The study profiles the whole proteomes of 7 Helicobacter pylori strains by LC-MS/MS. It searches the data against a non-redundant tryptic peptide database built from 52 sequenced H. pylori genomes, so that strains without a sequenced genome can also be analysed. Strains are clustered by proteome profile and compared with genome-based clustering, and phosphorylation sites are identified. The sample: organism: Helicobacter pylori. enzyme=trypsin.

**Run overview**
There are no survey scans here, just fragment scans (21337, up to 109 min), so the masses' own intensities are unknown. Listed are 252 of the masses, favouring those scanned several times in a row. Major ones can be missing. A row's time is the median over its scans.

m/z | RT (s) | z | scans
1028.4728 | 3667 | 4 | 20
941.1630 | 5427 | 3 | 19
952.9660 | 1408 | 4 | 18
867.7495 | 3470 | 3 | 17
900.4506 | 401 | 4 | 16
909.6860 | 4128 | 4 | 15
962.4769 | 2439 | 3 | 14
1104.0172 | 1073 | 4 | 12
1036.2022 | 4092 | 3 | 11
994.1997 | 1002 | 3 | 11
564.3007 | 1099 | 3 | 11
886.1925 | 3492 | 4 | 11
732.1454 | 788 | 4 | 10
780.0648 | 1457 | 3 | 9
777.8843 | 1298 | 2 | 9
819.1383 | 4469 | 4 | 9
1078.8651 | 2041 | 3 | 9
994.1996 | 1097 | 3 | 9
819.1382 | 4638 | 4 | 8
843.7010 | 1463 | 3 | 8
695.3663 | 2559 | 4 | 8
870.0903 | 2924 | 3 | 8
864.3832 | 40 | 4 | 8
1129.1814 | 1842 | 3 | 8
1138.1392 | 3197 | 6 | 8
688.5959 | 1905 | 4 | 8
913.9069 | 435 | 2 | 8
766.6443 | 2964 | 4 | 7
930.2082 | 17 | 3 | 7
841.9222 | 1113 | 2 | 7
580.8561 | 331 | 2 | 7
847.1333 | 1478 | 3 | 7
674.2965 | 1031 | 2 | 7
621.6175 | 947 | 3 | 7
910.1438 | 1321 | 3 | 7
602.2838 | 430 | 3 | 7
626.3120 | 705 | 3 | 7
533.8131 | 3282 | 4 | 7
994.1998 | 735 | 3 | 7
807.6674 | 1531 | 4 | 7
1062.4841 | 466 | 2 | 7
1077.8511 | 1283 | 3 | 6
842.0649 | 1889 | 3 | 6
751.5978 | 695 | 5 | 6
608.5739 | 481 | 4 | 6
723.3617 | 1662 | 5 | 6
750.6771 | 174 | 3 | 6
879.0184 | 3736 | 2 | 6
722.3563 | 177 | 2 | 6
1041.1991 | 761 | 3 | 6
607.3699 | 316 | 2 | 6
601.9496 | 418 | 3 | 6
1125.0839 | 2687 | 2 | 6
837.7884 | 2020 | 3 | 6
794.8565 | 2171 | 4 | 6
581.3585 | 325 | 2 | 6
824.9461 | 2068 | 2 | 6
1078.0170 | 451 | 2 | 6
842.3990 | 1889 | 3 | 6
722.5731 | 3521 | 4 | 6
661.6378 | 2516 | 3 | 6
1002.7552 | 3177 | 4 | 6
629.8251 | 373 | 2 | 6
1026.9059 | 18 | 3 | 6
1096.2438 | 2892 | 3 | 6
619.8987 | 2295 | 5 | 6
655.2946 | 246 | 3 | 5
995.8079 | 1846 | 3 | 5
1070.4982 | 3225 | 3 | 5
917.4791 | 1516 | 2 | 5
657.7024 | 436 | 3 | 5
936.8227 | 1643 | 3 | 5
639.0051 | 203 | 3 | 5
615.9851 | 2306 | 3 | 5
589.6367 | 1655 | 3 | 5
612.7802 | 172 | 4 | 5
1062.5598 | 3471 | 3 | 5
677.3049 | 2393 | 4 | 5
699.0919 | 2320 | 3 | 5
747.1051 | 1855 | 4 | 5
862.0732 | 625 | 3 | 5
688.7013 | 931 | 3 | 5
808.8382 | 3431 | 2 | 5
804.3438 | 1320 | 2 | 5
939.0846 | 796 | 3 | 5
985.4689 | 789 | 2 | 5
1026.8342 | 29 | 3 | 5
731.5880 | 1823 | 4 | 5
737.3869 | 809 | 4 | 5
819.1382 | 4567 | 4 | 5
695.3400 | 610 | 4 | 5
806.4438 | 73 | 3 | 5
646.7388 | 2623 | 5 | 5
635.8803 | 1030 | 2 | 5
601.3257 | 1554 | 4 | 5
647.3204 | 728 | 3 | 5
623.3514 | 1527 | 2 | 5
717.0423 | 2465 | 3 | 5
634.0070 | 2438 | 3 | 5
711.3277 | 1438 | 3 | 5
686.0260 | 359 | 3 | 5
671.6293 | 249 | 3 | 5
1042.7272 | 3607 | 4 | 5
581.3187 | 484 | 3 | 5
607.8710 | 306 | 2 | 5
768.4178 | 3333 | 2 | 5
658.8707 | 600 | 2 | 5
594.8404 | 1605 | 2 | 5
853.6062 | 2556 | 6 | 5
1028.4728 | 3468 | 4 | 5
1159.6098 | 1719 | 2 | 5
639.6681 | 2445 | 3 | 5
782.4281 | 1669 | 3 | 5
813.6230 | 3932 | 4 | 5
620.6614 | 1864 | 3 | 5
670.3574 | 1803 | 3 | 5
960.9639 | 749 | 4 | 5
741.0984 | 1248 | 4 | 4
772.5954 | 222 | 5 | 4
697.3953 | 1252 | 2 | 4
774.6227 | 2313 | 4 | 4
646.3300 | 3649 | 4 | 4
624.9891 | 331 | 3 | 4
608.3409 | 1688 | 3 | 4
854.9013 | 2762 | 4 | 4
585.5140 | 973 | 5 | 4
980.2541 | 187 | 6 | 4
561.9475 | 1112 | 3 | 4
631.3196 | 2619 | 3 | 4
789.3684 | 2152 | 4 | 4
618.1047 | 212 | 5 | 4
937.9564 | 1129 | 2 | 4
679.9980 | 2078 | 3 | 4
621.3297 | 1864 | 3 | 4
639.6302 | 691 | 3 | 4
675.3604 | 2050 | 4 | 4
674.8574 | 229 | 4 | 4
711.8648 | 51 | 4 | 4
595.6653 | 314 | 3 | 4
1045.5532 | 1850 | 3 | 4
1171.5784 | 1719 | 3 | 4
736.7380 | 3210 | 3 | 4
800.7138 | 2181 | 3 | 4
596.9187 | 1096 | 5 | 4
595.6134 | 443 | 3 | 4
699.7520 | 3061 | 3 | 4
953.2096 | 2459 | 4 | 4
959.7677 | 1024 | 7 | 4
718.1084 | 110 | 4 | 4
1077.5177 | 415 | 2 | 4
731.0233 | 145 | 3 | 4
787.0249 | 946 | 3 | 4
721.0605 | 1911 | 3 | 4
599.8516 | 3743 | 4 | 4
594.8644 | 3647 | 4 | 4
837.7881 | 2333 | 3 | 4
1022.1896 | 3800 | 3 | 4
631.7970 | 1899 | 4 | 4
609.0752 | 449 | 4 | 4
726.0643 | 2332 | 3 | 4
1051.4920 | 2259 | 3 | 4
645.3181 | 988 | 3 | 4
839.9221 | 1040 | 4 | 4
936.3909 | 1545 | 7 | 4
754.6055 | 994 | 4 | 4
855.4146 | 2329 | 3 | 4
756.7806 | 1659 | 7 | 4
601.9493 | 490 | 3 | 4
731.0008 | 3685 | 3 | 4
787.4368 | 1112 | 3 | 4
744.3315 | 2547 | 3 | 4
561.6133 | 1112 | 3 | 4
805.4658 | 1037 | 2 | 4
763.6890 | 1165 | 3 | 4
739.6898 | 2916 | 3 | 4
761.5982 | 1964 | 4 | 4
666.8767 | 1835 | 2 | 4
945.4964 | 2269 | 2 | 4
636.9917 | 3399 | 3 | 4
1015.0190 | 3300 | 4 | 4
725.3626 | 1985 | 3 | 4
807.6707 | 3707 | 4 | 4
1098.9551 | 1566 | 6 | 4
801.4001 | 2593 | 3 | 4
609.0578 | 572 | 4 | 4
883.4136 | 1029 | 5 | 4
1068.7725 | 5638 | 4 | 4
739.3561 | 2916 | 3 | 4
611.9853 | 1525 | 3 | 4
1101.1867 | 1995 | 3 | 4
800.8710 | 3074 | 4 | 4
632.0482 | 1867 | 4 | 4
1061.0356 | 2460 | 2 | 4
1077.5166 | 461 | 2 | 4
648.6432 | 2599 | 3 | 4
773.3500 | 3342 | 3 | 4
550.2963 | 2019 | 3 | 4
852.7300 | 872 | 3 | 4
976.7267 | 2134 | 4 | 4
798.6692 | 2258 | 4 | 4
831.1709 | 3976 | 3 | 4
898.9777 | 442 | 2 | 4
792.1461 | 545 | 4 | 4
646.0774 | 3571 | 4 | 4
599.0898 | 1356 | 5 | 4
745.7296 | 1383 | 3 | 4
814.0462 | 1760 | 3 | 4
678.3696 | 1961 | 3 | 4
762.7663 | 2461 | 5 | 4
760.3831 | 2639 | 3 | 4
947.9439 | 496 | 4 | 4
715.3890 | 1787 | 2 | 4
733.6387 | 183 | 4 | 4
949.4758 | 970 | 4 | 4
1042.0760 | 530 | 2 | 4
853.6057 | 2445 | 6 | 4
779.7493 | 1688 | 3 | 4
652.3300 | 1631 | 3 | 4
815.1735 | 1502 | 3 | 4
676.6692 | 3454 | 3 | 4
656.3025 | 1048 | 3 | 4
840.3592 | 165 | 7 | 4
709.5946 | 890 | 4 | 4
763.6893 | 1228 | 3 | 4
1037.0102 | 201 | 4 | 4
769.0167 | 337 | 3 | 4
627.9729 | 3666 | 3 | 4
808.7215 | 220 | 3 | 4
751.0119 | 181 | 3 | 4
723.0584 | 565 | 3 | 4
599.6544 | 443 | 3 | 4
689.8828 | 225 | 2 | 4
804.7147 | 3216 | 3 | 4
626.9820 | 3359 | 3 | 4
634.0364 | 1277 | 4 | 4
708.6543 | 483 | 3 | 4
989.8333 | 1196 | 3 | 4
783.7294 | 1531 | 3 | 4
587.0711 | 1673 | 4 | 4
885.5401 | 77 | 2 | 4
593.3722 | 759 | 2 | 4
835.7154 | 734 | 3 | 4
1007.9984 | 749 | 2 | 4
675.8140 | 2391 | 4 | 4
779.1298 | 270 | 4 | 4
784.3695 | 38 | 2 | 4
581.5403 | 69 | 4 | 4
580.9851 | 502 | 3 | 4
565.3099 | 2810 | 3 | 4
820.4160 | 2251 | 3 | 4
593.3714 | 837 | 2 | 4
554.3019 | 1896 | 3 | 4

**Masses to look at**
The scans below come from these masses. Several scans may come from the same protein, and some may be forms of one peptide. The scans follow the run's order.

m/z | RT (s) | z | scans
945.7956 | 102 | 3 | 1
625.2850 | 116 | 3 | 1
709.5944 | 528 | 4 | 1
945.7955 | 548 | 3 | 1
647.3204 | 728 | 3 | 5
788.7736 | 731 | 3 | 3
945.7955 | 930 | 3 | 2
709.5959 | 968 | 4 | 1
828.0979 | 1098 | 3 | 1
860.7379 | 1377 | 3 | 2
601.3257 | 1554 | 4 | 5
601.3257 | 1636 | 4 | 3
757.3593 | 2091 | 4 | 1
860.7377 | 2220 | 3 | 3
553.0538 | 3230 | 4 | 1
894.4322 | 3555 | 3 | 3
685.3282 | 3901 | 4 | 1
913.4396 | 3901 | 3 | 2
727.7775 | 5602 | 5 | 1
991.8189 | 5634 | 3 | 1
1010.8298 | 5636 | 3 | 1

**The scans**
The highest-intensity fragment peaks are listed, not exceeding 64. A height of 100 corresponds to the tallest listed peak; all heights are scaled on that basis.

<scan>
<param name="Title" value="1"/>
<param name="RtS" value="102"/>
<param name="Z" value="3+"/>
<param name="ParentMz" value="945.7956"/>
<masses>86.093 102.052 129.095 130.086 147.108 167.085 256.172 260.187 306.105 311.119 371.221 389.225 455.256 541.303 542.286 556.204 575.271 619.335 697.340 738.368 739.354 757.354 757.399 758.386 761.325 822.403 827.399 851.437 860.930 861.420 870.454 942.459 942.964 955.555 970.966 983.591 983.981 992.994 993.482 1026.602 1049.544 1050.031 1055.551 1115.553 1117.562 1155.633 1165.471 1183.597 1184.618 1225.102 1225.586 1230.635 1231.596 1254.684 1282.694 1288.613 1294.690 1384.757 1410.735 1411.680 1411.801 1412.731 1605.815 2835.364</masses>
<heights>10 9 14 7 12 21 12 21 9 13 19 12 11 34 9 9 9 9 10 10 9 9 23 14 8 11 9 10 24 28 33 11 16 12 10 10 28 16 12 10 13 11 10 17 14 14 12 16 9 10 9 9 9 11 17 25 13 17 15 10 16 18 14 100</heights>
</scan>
Top candidate: VRLGDTDLIAEVEH(cam)DYTIYGEELK
Match confidence: long shot, 25%
Also possible: VRLGDTDLIAEVE(cam)HDYTIYGEELK, long shot, 5%
The doubt is over which residue is modified.
Source protein: Urease subunit beta (ureB, P69996), if the peptide is right
Fragment matches (best match):
- y1-NH3+, 130.086
- b2+, 256.172
- b5+, 541.303
- y6+, 738.368
- y7+, 851.437
- b15++, 860.930
- b8+, 870.454
- b16++, 942.459
- b16++ 13C, 942.964
- b17-H2O++, 983.981
- b17++, 992.994
- b18++, 1049.544
- y9+, 1115.553
- y21-NH3++, 1225.586
- b12+, 1282.694
- b22++, 1288.613
- b14+, 1605.815

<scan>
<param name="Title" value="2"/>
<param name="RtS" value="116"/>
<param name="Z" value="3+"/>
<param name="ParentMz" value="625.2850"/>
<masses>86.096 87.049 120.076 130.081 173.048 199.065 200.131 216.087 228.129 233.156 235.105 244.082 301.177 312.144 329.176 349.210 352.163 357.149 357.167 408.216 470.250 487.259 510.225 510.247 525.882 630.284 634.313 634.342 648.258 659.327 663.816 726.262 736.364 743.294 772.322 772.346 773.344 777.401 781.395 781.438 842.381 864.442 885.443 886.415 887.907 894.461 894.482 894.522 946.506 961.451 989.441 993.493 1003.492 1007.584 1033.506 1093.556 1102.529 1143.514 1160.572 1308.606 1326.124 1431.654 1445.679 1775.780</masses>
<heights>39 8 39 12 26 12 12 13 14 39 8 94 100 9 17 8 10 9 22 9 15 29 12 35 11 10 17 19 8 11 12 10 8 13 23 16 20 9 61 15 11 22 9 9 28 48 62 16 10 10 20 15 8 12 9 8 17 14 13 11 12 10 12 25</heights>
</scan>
Top candidate: VN(deam)NTHFQFLFDFGMR
Match confidence: toss-up, 40%
Also possible: VNNTHFQ(deam)FLFDFGMR, long shot, 25%; VNN(deam)THFQFLFDFGMR, long shot, 20%
The doubt is over which residue is modified.
Source protein: Adhesin (alpA, A0PAR8)
Fragment matches (best match):
- imm L/I, 86.096
- y4+, 510.247
- y6+, 772.346
- b7+, 842.381
- y7+, 885.443
- y14++, 887.907
- a8+, 961.451
- b8+, 989.441
- b9+, 1102.529
- y9-NH3+, 1143.514
- y9+, 1160.572

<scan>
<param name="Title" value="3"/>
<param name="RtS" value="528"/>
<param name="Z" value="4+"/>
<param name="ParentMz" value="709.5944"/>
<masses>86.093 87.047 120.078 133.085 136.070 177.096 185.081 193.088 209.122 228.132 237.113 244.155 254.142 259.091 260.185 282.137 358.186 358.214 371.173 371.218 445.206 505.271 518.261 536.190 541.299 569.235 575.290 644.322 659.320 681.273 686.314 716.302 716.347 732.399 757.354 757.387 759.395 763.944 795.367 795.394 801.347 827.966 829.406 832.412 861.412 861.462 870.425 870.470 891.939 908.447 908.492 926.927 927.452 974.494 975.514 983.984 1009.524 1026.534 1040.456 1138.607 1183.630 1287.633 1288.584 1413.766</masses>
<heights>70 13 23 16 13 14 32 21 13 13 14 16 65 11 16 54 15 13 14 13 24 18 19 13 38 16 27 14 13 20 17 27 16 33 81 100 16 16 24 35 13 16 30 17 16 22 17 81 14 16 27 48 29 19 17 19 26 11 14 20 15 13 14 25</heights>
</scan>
Top candidate: VRLGDTDLIAEVEHDYTIYGE(cam)ELK
Match confidence: long shot, 15%
Also possible: VRLGDTDLIAEVEHDYTIYGEE(cam)LK, long shot, 15%; VRLGDTDLIAEVEHDYTIYGEELK(cam), long shot, 10%
The doubt is over which residue is modified.
Source protein: Urease subunit beta (ureB, P69996), if the peptide is right
Fragment matches (best match):
- b2-NH3++, 120.078
- y8++, 505.271
- b5+, 541.299
- b7+, 757.387
- y6+, 795.394
- b15++, 832.412
- b8+, 870.470
- y15++, 926.927
- y8+, 1009.524
- b11+, 1183.630
- y10+, 1287.633

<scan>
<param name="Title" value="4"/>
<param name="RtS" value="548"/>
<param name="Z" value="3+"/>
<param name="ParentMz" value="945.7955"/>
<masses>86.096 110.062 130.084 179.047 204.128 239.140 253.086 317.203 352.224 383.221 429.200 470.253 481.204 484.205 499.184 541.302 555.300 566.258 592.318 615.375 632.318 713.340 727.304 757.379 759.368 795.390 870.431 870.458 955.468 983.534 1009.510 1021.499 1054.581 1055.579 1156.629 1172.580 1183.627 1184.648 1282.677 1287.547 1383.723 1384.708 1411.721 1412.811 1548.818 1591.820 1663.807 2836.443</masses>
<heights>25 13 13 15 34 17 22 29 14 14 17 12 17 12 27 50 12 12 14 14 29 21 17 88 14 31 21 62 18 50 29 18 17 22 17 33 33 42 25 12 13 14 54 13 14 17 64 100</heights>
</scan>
Top candidate: VRLGDTDLIAEVEHDYTIYGE(cam)ELK
Match confidence: long shot, 30%
Also possible: VRLGDTDLIAEVEHDYTIYGEE(cam)LK, long shot, 30%; VRLGDTDLIAEVEHDYTIYGEELK(cam), long shot, 10%
The doubt is over which residue is modified.
Source protein: Urease subunit beta (ureB, P69996), if the peptide is right
Fragment matches (best match):
- imm L/I, 86.096
- y1-NH3+, 130.084
- b3-NH3+, 352.224
- b5+, 541.302
- b11++, 592.318
- y5+, 632.318
- b7+, 757.379
- y6+, 795.390
- b8+, 870.458
- b17-H2O++, 955.468
- b9+, 983.534
- y8+, 1009.510
- b10+, 1054.581
- b10+ 13C, 1055.579
- y9+, 1172.580
- b11+, 1183.627
- b12+, 1282.677
- b13+, 1411.721
- b14+, 1548.818
- b15+, 1663.807

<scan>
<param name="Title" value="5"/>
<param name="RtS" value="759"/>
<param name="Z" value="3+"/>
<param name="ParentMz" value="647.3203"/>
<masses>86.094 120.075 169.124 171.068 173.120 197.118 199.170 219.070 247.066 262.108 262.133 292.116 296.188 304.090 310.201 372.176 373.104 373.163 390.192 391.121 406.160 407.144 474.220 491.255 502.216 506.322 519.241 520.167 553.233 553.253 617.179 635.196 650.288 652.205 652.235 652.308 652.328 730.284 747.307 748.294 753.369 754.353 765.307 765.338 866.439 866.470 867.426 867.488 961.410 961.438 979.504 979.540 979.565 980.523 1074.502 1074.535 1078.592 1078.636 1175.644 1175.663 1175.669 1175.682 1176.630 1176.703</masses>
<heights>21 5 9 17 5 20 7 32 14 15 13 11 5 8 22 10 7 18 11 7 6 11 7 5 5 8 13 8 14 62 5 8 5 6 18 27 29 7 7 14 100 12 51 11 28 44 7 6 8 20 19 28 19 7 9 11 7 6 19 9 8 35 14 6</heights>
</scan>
Top candidate: DMGSFNIPVIITVYQDK
Match confidence: near certain, 99%
Also possible: none in contention
Source protein: Large ribosomal subunit protein uL11 (rplK, P66052)
Fragment matches:
- imm L/I, 86.094
- b3+, 304.090
- y3-NH3+, 373.163
- y3+, 390.192
- b4+, 391.121
- y4+, 553.253
- b6+, 652.235
- y5+, 652.328
- b7-H2O+, 747.307
- b7-NH3+, 748.294
- y6+, 753.369
- b7+, 765.338
- y7+, 866.470
- b9+, 961.438
- y8+, 979.540
- b10+, 1074.535
- y9+, 1078.592
- y10+, 1175.669

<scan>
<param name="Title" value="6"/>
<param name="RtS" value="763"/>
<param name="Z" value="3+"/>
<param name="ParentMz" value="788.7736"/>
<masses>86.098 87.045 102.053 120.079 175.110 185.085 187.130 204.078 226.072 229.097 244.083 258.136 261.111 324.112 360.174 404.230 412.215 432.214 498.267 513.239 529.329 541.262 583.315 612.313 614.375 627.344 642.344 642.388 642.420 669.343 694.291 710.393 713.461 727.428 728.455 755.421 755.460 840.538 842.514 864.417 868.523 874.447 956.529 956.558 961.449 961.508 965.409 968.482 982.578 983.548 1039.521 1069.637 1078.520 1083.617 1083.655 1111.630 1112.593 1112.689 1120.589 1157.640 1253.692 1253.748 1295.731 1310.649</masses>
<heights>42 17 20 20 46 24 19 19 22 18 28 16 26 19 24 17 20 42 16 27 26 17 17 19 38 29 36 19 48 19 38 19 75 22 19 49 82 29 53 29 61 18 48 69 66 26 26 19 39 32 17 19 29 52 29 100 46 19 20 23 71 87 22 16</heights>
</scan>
Top candidate: RFQPILLNEPSINEALQILR
Match confidence: very likely, 90%
Also possible: none in contention
Source protein: Chaperone protein ClpB (clpB, P71404)
Fragment matches:
- imm L/I, 86.098
- imm F, 120.079
- PSINE internal, 541.262
- y5+, 642.420
- y6+, 713.461
- b6+, 755.460
- y7+, 842.514
- y8+, 956.558
- b8+, 982.578
- y9+, 1069.637
- b9+, 1111.630
- b11+, 1295.731

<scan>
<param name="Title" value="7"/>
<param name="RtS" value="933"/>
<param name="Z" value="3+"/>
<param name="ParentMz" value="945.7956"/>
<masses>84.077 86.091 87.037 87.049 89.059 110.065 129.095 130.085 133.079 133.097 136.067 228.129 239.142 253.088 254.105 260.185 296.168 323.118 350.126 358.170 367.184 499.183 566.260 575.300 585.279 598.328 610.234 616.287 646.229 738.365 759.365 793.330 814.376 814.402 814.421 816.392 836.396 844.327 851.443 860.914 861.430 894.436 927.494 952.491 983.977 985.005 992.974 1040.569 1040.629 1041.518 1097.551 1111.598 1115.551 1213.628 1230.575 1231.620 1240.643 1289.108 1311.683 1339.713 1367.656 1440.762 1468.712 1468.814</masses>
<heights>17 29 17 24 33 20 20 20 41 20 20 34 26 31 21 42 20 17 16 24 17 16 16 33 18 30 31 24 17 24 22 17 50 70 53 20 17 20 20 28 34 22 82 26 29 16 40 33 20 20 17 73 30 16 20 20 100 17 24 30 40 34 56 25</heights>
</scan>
Top candidate: (cam)-VRLGDTDLIAEVEHDYTIYGEELK
Match confidence: toss-up, 55%
Also possible: VRLGD(cam)TDLIAEVEHDYTIYGEELK, long shot, 5%
The doubt is over which residue is modified.
Source protein: Urease subunit beta (ureB, P69996), if the peptide is right
Fragment matches (best match):
- y1-NH3+, 130.085
- b2-NH3+, 296.168
- y5+, 575.300
- b5+, 598.328
- y6+, 738.365
- b7+, 814.402
- y7+, 851.443
- b15++, 860.914
- b8+, 927.494
- y8+, 952.491
- b17-H2O++, 983.977
- b17++, 992.974
- b9+, 1040.569
- y9-H2O+, 1097.551
- b10+, 1111.598
- y9+, 1115.551
- y10+, 1230.575
- b11+, 1240.643
- b12+, 1339.713
- y11+, 1367.656

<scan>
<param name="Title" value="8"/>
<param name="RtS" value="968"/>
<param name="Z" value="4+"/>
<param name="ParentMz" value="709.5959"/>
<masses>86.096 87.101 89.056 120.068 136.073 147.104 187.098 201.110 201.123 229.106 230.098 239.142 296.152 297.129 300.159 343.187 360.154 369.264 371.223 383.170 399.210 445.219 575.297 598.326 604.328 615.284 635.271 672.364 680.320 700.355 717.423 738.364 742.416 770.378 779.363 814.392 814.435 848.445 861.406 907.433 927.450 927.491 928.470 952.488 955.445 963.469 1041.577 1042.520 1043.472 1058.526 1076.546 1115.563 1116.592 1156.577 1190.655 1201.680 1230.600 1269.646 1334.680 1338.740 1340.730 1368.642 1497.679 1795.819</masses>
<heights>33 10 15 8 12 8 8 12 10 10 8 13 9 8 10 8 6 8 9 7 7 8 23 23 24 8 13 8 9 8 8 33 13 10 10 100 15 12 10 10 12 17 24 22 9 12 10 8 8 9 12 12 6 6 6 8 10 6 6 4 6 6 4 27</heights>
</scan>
Top candidate: (cam)-VRLGDTDLIAEVEHDYTIYGEELK
Match confidence: long shot, 35%
Also possible: none in contention
Source protein: Urease subunit beta (ureB, P69996), if the peptide is right
Fragment matches:
- imm L/I, 86.096
- imm Y, 136.073
- y3-H2O+, 371.223
- y5+, 575.297
- b5+, 598.326
- y6+, 738.364
- b7+, 814.392
- b8+, 927.491
- y8+, 952.488
- y9+, 1115.563
- y10+, 1230.600
- y15+, 1795.819

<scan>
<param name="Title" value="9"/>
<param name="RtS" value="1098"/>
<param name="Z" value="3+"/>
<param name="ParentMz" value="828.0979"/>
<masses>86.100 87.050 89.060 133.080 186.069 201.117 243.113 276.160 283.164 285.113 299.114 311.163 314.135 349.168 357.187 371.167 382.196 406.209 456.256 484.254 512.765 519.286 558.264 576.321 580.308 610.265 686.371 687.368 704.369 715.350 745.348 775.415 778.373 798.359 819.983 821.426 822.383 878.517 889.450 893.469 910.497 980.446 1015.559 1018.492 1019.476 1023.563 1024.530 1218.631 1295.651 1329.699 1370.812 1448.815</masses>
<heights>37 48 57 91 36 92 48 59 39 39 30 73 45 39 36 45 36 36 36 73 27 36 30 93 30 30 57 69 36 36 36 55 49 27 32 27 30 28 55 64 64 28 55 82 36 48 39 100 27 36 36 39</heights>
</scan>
Top candidate: QNIQLNQALIQSLENAQGLM(cam)AK
Match confidence: likely, 65%
Also possible: QNIQLNQALIQSLENAQGLMAK(cam), long shot, 10%
The doubt is over which residue is modified.
Source protein: Chaperone protein ClpB (clpB, P71404), if the peptide is right
Fragment matches (best match):
- b2+, 243.113
- NAQG internal, 371.167
- y3+, 406.209
- a4+, 456.256
- b4+, 484.254
- y4+, 519.286
- y5+, 576.321
- b5-NH3+, 580.308
- y6+, 704.369
- y7+, 775.415
- b7-H2O+, 821.426
- y8+, 889.450
- y9+, 1018.492
- b9+, 1023.563
- y11+, 1218.631

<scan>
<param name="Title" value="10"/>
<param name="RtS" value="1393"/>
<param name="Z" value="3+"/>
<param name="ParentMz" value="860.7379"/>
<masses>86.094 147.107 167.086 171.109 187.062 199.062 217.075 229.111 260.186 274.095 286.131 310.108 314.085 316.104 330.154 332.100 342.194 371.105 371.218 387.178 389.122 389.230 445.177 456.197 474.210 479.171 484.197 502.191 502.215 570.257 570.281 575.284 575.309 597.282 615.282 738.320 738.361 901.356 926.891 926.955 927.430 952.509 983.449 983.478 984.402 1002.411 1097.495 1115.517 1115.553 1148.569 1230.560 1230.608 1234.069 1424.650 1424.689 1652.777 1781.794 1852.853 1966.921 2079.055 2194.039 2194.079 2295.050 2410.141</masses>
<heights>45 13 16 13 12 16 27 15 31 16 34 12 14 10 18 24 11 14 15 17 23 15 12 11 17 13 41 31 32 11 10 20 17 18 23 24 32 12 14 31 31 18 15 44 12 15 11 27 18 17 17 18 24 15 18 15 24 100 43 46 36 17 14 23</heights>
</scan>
Top candidate: LGDTDLIAEVEH(cam)DYTIYGEELK
Match confidence: likely, 65%
Also possible: LGDTDLIAEVEHD(cam)YTIYGEELK, long shot, 20%
The doubt is over which residue is modified.
Source protein: Urease subunit beta (ureB, P69996)
Fragment matches (best match):
- imm L/I, 86.094
- b5-H2O+, 484.197
- b5+, 502.215
- y5+, 575.309
- b6-H2O+, 597.282
- y6+, 738.361
- y8+, 952.509
- y16++, 983.478
- y9+, 1115.553
- y10+, 1230.608
- y21++, 1234.069
- y11+, 1424.650
- y13+, 1652.777
- y14+, 1781.794
- y15+, 1852.853
- y17+, 2079.055
- y18+, 2194.039
- y20+, 2410.141

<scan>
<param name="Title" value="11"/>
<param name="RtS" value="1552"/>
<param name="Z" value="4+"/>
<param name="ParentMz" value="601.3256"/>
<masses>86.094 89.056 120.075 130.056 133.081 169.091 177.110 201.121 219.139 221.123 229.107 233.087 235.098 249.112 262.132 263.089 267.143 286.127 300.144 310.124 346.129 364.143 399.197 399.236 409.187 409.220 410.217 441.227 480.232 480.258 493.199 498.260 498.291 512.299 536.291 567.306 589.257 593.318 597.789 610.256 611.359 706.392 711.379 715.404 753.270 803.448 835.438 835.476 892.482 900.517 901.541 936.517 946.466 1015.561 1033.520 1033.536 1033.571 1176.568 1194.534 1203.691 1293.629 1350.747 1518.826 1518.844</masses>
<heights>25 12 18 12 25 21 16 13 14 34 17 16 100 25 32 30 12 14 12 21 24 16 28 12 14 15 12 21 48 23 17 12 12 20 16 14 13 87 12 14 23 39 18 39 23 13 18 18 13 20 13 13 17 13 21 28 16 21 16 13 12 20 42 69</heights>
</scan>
Top candidate: VADLVLWSPAFFGVK(cam)PNMIIK
Match confidence: toss-up, 40%
Also possible: none in contention
Source protein: Urease subunit beta (ureB, P69996), if the peptide is right
Fragment matches:
- imm L/I, 86.094
- b5+, 498.291
- y18+++, 706.392
- y6+, 715.404
- y14++, 803.448
- b15-H2O++, 835.438
- y7+, 900.517
- y10+, 1203.691
- y11+, 1350.747
- y13+, 1518.844

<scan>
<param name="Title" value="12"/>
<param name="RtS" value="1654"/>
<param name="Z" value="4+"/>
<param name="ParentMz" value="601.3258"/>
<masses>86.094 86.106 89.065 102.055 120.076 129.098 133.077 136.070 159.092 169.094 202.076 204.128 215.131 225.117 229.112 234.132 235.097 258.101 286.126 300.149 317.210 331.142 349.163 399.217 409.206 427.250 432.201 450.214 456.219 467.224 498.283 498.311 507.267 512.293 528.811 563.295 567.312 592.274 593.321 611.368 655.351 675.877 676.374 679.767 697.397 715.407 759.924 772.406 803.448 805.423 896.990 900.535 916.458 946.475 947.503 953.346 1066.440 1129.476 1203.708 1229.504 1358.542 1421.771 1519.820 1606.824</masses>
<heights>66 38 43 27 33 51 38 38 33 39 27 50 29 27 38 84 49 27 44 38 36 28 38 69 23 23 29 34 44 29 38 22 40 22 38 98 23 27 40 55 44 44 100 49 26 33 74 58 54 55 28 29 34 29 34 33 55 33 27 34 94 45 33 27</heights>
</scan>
Top candidate: VADLVLWSPAFFGVK(cam)PNMIIK
Match confidence: likely, 65%
Also possible: VADLVLWSPAFFGVKPNMIIK(cam), long shot, 5%
The doubt is over which residue is modified.
Source protein: Urease subunit beta (ureB, P69996), if the peptide is right
Fragment matches (best match):
- imm L/I, 86.094
- imm W, 159.092
- b4+, 399.217
- b5+, 498.283
- y9++, 528.811
- b6+, 611.368
- y11++, 675.877
- y6+, 715.407
- y13++, 759.924
- y14++, 803.448
- y7+, 900.535
- y10+, 1203.708
- y12+, 1421.771

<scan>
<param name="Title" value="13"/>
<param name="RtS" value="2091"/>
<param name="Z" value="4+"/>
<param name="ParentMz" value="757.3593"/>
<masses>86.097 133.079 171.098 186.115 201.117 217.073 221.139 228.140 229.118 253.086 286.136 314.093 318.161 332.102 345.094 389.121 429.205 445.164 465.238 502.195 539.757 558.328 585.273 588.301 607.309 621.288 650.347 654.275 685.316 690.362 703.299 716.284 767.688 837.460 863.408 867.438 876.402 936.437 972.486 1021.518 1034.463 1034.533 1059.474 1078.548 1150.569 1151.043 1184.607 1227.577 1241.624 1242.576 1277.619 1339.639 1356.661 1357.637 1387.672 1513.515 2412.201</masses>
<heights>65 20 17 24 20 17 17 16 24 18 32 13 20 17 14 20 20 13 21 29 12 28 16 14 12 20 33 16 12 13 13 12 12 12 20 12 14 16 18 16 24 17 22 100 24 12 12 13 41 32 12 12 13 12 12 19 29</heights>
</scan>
Top candidate: LGDTDLIAEVEHDYTIYGEELK(cam)FGGGK
Match confidence: long shot, 30%
Also possible: none in contention
Source protein: Urease subunit beta (ureB, P69996), if the peptide is right
Fragment matches:
- imm L/I, 86.097
- b3+, 286.136
- y5+, 465.238
- y15++, 867.438
- y9+, 1021.518
- y10+, 1078.548
- y11+, 1241.624
- y21+, 2412.201

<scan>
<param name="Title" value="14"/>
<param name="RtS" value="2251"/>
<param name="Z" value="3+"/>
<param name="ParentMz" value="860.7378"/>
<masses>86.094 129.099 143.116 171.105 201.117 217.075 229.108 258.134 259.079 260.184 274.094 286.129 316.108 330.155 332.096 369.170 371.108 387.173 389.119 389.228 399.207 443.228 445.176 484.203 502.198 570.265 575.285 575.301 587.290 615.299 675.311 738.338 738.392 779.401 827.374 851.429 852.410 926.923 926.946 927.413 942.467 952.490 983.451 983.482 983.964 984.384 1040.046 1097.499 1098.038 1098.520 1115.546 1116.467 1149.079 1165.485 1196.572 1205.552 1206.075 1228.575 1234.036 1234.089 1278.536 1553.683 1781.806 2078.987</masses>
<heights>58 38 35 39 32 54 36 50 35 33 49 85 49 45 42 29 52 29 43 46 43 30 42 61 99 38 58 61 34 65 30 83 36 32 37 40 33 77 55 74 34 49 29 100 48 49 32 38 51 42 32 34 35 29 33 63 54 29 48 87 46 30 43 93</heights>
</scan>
Top candidate: LGDTDLIAEVEH(cam)DYTIYGEELK
Match confidence: long shot, 25%
Also possible: LGDTDLIAEVE(cam)HDYTIYGEELK, long shot, 5%; LGDTDLIAEVEHD(cam)YTIYGEELK, long shot, 5%
The doubt is over which residue is modified.
Source protein: Urease subunit beta (ureB, P69996), if the peptide is right
Fragment matches (best match):
- imm L/I, 86.094
- a2+, 143.116
- b4-H2O+, 369.170
- y3+, 389.228
- b5-H2O+, 484.203
- y5+, 575.301
- b6+, 615.299
- y7+, 851.429
- y15++, 926.923
- y8+, 952.490
- y16++, 983.482
- y9-NH3+, 1098.520
- y9+, 1115.546
- y20-H2O++, 1196.572
- y20++, 1205.552
- y21++, 1234.089
- y12+, 1553.683
- y14+, 1781.806
- y17+, 2078.987

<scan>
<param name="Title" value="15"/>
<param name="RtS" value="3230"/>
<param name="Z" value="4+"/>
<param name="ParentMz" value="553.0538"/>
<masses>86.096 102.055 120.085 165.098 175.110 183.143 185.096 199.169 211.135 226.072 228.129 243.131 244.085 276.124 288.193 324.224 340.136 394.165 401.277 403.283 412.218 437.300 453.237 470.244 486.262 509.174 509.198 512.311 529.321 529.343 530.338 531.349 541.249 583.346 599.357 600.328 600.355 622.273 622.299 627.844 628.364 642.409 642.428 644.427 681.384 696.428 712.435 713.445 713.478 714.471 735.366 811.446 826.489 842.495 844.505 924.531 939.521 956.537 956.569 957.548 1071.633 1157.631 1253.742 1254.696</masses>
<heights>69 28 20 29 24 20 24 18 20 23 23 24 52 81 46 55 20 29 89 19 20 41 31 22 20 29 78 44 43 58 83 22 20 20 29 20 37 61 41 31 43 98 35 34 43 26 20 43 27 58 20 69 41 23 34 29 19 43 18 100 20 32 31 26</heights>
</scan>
Top candidate: FQPILLNEPSINEALQILR selected as M+1
Match confidence: long shot, 35%
Also possible: FQPILLN(deam)EPSINEALQILR, long shot, 15%; FQPILLNEPSIN(deam)EALQILR, long shot, 15%
Source protein: Chaperone protein ClpB (clpB, P71404), if the peptide is right
Fragment matches (best match):
- imm L/I, 86.096
- imm E, 102.055
- PSIN internal, 412.218
- b4+, 486.262
- y4-NH3+, 512.311
- y4+, 529.343
- b5+, 599.357
- b5+ 13C, 600.355
- y5+, 642.428
- y6-NH3+, 696.428
- b6+, 712.435
- y6+, 713.478
- b7+, 826.489
- y7+, 842.495
- y8-NH3+, 939.521
- y8+, 956.537
- y8+ 13C, 957.548
- y11+, 1253.742

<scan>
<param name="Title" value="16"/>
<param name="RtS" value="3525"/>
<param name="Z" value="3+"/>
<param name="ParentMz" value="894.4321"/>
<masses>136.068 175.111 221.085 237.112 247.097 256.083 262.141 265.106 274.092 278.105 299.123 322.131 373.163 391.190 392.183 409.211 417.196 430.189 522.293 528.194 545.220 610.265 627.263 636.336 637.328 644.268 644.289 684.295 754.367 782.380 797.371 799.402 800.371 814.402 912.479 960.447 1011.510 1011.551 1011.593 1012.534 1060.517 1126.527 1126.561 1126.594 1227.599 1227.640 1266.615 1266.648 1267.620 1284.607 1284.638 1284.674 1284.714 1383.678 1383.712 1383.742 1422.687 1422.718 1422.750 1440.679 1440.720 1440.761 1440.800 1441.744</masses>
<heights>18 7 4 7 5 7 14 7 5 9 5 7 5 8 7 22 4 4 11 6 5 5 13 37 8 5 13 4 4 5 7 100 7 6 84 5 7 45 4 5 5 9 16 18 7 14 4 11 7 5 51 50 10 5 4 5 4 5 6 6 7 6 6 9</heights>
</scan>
Top candidate: STQNNVGLYTYGVGTDVLYNIFSR
Match confidence: very likely, 90%
Also possible: none in contention
Source protein: Adhesin (alpA, A0PAR8)
Fragment matches:
- y3-NH3+, 392.183
- y3+, 409.211
- y4+, 522.293
- b5-NH3+, 528.194
- b5+, 545.220
- b6-NH3+, 627.263
- y5+, 636.336
- b6+, 644.289
- b7-NH3+, 684.295
- y6-NH3+, 782.380
- b8-NH3+, 797.371
- y6+, 799.402
- b8+, 814.402
- y7+, 912.479
- b9-NH3+, 960.447
- y8+, 1011.551
- b10-H2O+, 1060.517
- y9+, 1126.594
- y10+, 1227.640
- y11-H2O+, 1266.648
- y11-NH3+, 1267.620
- y11+, 1284.674
- y12+, 1383.712
- y13-H2O+, 1422.750
- y13+, 1440.761

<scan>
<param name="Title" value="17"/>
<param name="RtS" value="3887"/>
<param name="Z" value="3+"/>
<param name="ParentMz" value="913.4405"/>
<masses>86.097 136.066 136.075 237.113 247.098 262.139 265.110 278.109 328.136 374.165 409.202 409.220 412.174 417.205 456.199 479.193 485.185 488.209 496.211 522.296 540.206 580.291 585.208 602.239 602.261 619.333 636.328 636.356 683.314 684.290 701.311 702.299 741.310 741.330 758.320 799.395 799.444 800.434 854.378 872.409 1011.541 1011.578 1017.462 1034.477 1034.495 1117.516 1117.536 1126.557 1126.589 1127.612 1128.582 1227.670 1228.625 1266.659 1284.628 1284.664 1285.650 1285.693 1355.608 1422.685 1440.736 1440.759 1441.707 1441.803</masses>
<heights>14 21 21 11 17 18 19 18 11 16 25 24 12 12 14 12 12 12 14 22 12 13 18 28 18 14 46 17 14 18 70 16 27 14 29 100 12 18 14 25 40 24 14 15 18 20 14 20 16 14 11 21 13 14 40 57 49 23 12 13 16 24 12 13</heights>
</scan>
Relative to scan 16, this peptide measures about 57.03 Da heavier. Recurring here: that scan's y3+, y4+, y6+, y9+, y11+ and y13+. Shifted by that mass: that scan's b6+ to 701.311.
Top candidate: (cam)-STQNNVGLYTYGVGTDVLYNIFSR
Match confidence: likely, 75%
Also possible: none in contention
Source protein: Adhesin (alpA, A0PAR8), if the peptide is right
Fragment matches:
- imm L/I, 86.097
- imm Y, 136.075
- b3+, 374.165
- y3+, 409.220
- b4+, 488.209
- y4+, 522.296
- b5+, 602.261
- y5+, 636.356
- b6-H2O+, 683.314
- b6-NH3+, 684.290
- b6+, 701.311
- b7-NH3+, 741.310
- y6+, 799.395
- y8+, 1011.578
- b9-NH3+, 1017.462
- b9+, 1034.495
- b10-H2O+, 1117.536
- y9+, 1126.589
- y11-H2O+, 1266.659
- y11+, 1284.664
- b12+, 1355.608
- y13+, 1440.759

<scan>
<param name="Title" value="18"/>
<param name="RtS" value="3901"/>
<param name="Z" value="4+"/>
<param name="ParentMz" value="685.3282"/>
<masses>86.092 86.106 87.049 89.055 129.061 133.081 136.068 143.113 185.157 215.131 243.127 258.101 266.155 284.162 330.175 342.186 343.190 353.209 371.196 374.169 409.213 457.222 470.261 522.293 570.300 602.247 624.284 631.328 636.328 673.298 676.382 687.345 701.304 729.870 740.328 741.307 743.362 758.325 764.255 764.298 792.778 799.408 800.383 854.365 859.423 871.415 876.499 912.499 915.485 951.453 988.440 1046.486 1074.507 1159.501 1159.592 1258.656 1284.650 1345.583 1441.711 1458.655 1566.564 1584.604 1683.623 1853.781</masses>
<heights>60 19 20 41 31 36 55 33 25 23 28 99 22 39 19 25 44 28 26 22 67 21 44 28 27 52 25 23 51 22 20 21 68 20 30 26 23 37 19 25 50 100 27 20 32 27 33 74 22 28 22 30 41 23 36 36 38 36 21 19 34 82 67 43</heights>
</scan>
Top candidate: (cam)-STQNNVGLYTYGVGTDVLYNIFSR
Match confidence: toss-up, 40%
Also possible: none in contention
Source protein: Adhesin (alpA, A0PAR8), if the peptide is right
Fragment matches:
- b3+, 374.169
- y3+, 409.213
- y4+, 522.293
- b5+, 602.247
- b6+, 701.304
- b7-H2O+, 740.328
- b7-NH3+, 741.307
- b7+, 758.325
- y6+, 799.408
- b8+, 871.415
- y7+, 912.499
- y11+, 1284.650

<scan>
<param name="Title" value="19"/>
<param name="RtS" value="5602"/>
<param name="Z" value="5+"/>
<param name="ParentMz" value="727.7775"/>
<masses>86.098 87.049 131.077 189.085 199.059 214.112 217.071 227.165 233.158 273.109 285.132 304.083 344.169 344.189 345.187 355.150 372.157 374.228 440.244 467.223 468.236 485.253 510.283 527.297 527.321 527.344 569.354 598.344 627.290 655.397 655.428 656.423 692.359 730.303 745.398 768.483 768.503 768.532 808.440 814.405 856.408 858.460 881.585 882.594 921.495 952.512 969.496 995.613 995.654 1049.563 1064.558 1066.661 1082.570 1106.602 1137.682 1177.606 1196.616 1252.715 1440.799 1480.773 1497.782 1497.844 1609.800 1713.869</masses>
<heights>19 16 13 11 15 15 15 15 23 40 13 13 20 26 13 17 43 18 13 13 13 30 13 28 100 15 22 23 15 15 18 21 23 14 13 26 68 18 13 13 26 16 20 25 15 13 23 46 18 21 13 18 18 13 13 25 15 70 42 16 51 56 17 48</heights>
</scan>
Top candidate: SANVILFIDEIHTIVGAGASEGGMDAANILKPALAR
Match confidence: very likely, 90%
Also possible: none in contention
Source protein: Chaperone protein ClpB (clpB, P71404)
Fragment matches:
- imm L/I, 86.098
- b5-NH3+, 468.236
- y5+, 527.321
- y11++, 569.354
- b6+, 598.344
- y6+, 655.428
- y7+, 768.503
- y8+, 881.585
- y19++, 921.495
- b19-H2O++, 952.512
- y9+, 995.654
- y10+, 1066.661
- y23-H2O++, 1082.570
- y11+, 1137.682
- y12+, 1252.715
- y14+, 1440.799
- y15-NH3+, 1480.773
- y15+, 1497.844
- y16-NH3+, 1609.800
- y17+, 1713.869

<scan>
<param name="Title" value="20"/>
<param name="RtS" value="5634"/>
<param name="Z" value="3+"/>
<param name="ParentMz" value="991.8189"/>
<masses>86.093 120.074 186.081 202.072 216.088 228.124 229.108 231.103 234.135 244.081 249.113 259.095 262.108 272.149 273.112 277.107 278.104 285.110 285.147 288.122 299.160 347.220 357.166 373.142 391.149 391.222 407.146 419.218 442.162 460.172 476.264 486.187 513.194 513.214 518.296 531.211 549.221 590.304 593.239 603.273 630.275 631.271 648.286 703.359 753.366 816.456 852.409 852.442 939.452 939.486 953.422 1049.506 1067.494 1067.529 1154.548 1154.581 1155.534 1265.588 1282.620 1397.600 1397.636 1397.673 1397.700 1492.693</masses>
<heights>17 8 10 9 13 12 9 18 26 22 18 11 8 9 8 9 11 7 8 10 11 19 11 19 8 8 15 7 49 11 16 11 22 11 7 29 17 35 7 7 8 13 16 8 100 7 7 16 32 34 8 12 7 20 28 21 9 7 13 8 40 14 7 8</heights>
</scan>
Top candidate: EFNSAVFTGLVQGIIDQSQSVYNELSK
Match confidence: very likely, 90%
Also possible: none in contention
Source protein: a variant or close relative of Adhesin (alpA, A0PAR8)
Fragment matches:
- imm L/I, 86.093
- y3+, 347.220
- b3-H2O+, 373.142
- b3+, 391.149
- b4-H2O+, 460.172
- y4+, 476.264
- b5-H2O+, 531.211
- b5+, 549.221
- y5+, 590.304
- b6-H2O+, 630.275
- b6-NH3+, 631.271
- b6+, 648.286
- y6+, 753.366
- y7+, 852.442
- y8+, 939.486
- b9+, 953.422
- b10-NH3+, 1049.506
- y9+, 1067.529
- y10+, 1154.581
- y11-NH3+, 1265.588
- y11+, 1282.620
- y12+, 1397.636
- y13-H2O+, 1492.693

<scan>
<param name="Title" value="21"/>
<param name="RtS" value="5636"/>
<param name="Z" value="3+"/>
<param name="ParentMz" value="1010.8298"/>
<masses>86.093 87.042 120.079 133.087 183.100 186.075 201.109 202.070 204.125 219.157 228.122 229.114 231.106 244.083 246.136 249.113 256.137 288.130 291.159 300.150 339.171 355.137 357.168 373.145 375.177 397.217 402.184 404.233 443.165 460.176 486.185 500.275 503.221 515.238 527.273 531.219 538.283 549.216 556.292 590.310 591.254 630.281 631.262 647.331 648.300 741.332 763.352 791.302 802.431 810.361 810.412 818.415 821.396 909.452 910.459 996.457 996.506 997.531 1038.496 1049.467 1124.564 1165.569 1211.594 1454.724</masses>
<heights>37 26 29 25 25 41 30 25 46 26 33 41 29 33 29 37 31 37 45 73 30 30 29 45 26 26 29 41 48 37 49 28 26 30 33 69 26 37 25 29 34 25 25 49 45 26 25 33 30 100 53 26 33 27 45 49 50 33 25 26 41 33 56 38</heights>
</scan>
Top candidate: EFNSAVFTGLVQGIIDQSQSVYNE(cam)LSK
Match confidence: long shot, 30%
Also possible: none in contention
Source protein: a variant or close relative of Adhesin (alpA, A0PAR8), if the peptide is right
Fragment matches:
- imm F, 120.079
- b3-H2O+, 373.145
- b4-H2O+, 460.176
- b5-H2O+, 531.219
- b6-H2O+, 630.281
- b6-NH3+, 631.262
- y5+, 647.331
- b6+, 648.300
- y6+, 810.412
- y7+, 909.452
- y8+, 996.506
- y9+, 1124.564
- b11+, 1165.569
- y10+, 1211.594

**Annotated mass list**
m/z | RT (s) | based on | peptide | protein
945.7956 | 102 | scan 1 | VRLGDTDLIAEVEH(cam)DYTIYGEELK (only a guess) | ureB, if the peptide is right
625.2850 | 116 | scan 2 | VN(deam)NTHFQFLFDFGMR (site uncertain) | alpA
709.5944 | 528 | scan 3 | VRLGDTDLIAEVEHDYTIYGE(cam)ELK (only a guess) | ureB, if the peptide is right
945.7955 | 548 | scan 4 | VRLGDTDLIAEVEHDYTIYGE(cam)ELK (only a guess) | ureB, if the peptide is right
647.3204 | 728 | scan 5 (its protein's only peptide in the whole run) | DMGSFNIPVIITVYQDK | rplK (rests on one peptide)
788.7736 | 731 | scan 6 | RFQPILLNEPSINEALQILR | clpB
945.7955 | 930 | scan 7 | (cam)-VRLGDTDLIAEVEHDYTIYGEELK (uncertain) | ureB, if the peptide is right
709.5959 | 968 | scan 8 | (cam)-VRLGDTDLIAEVEHDYTIYGEELK (only a guess) | ureB, if the peptide is right
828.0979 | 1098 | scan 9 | QNIQLNQALIQSLENAQGLM(cam)AK (uncertain) | clpB, if the peptide is right
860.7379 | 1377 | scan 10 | LGDTDLIAEVEH(cam)DYTIYGEELK (site uncertain) | ureB
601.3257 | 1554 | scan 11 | VADLVLWSPAFFGVK(cam)PNMIIK (only a guess) | ureB, if the peptide is right
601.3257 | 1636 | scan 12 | VADLVLWSPAFFGVK(cam)PNMIIK (uncertain) | ureB, if the peptide is right
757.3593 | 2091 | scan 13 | LGDTDLIAEVEHDYTIYGEELK(cam)FGGGK (only a guess) | ureB, if the peptide is right
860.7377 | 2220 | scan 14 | LGDTDLIAEVEH(cam)DYTIYGEELK (only a guess) | ureB, if the peptide is right
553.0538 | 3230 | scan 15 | FQPILLNEPSINEALQILR selected as M+1 (only a guess) | clpB, if the peptide is right
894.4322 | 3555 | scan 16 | STQNNVGLYTYGVGTDVLYNIFSR | alpA
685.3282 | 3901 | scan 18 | (cam)-STQNNVGLYTYGVGTDVLYNIFSR (only a guess) | alpA, if the peptide is right
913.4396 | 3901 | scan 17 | (cam)-STQNNVGLYTYGVGTDVLYNIFSR (uncertain) | alpA, if the peptide is right
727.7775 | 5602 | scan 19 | SANVILFIDEIHTIVGAGASEGGMDAANILKPALAR | clpB
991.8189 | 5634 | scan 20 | EFNSAVFTGLVQGIIDQSQSVYNELSK | a variant or close relative of alpA
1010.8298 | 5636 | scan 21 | EFNSAVFTGLVQGIIDQSQSVYNE(cam)LSK (only a guess) | a variant or close relative of alpA, if the peptide is right

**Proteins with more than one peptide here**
- Scans 2, 16 and 20: 3 peptides of Adhesin (alpA, A0PAR8) or of its close relatives. Scans 17, 18 and 21 may belong here too.
- Scans 6 and 19: 2 peptides of Chaperone protein ClpB (clpB, P71404). These scans cover residues 267-302 and 329-348 of its 856 residues. Scans 9 and 15 may belong here too.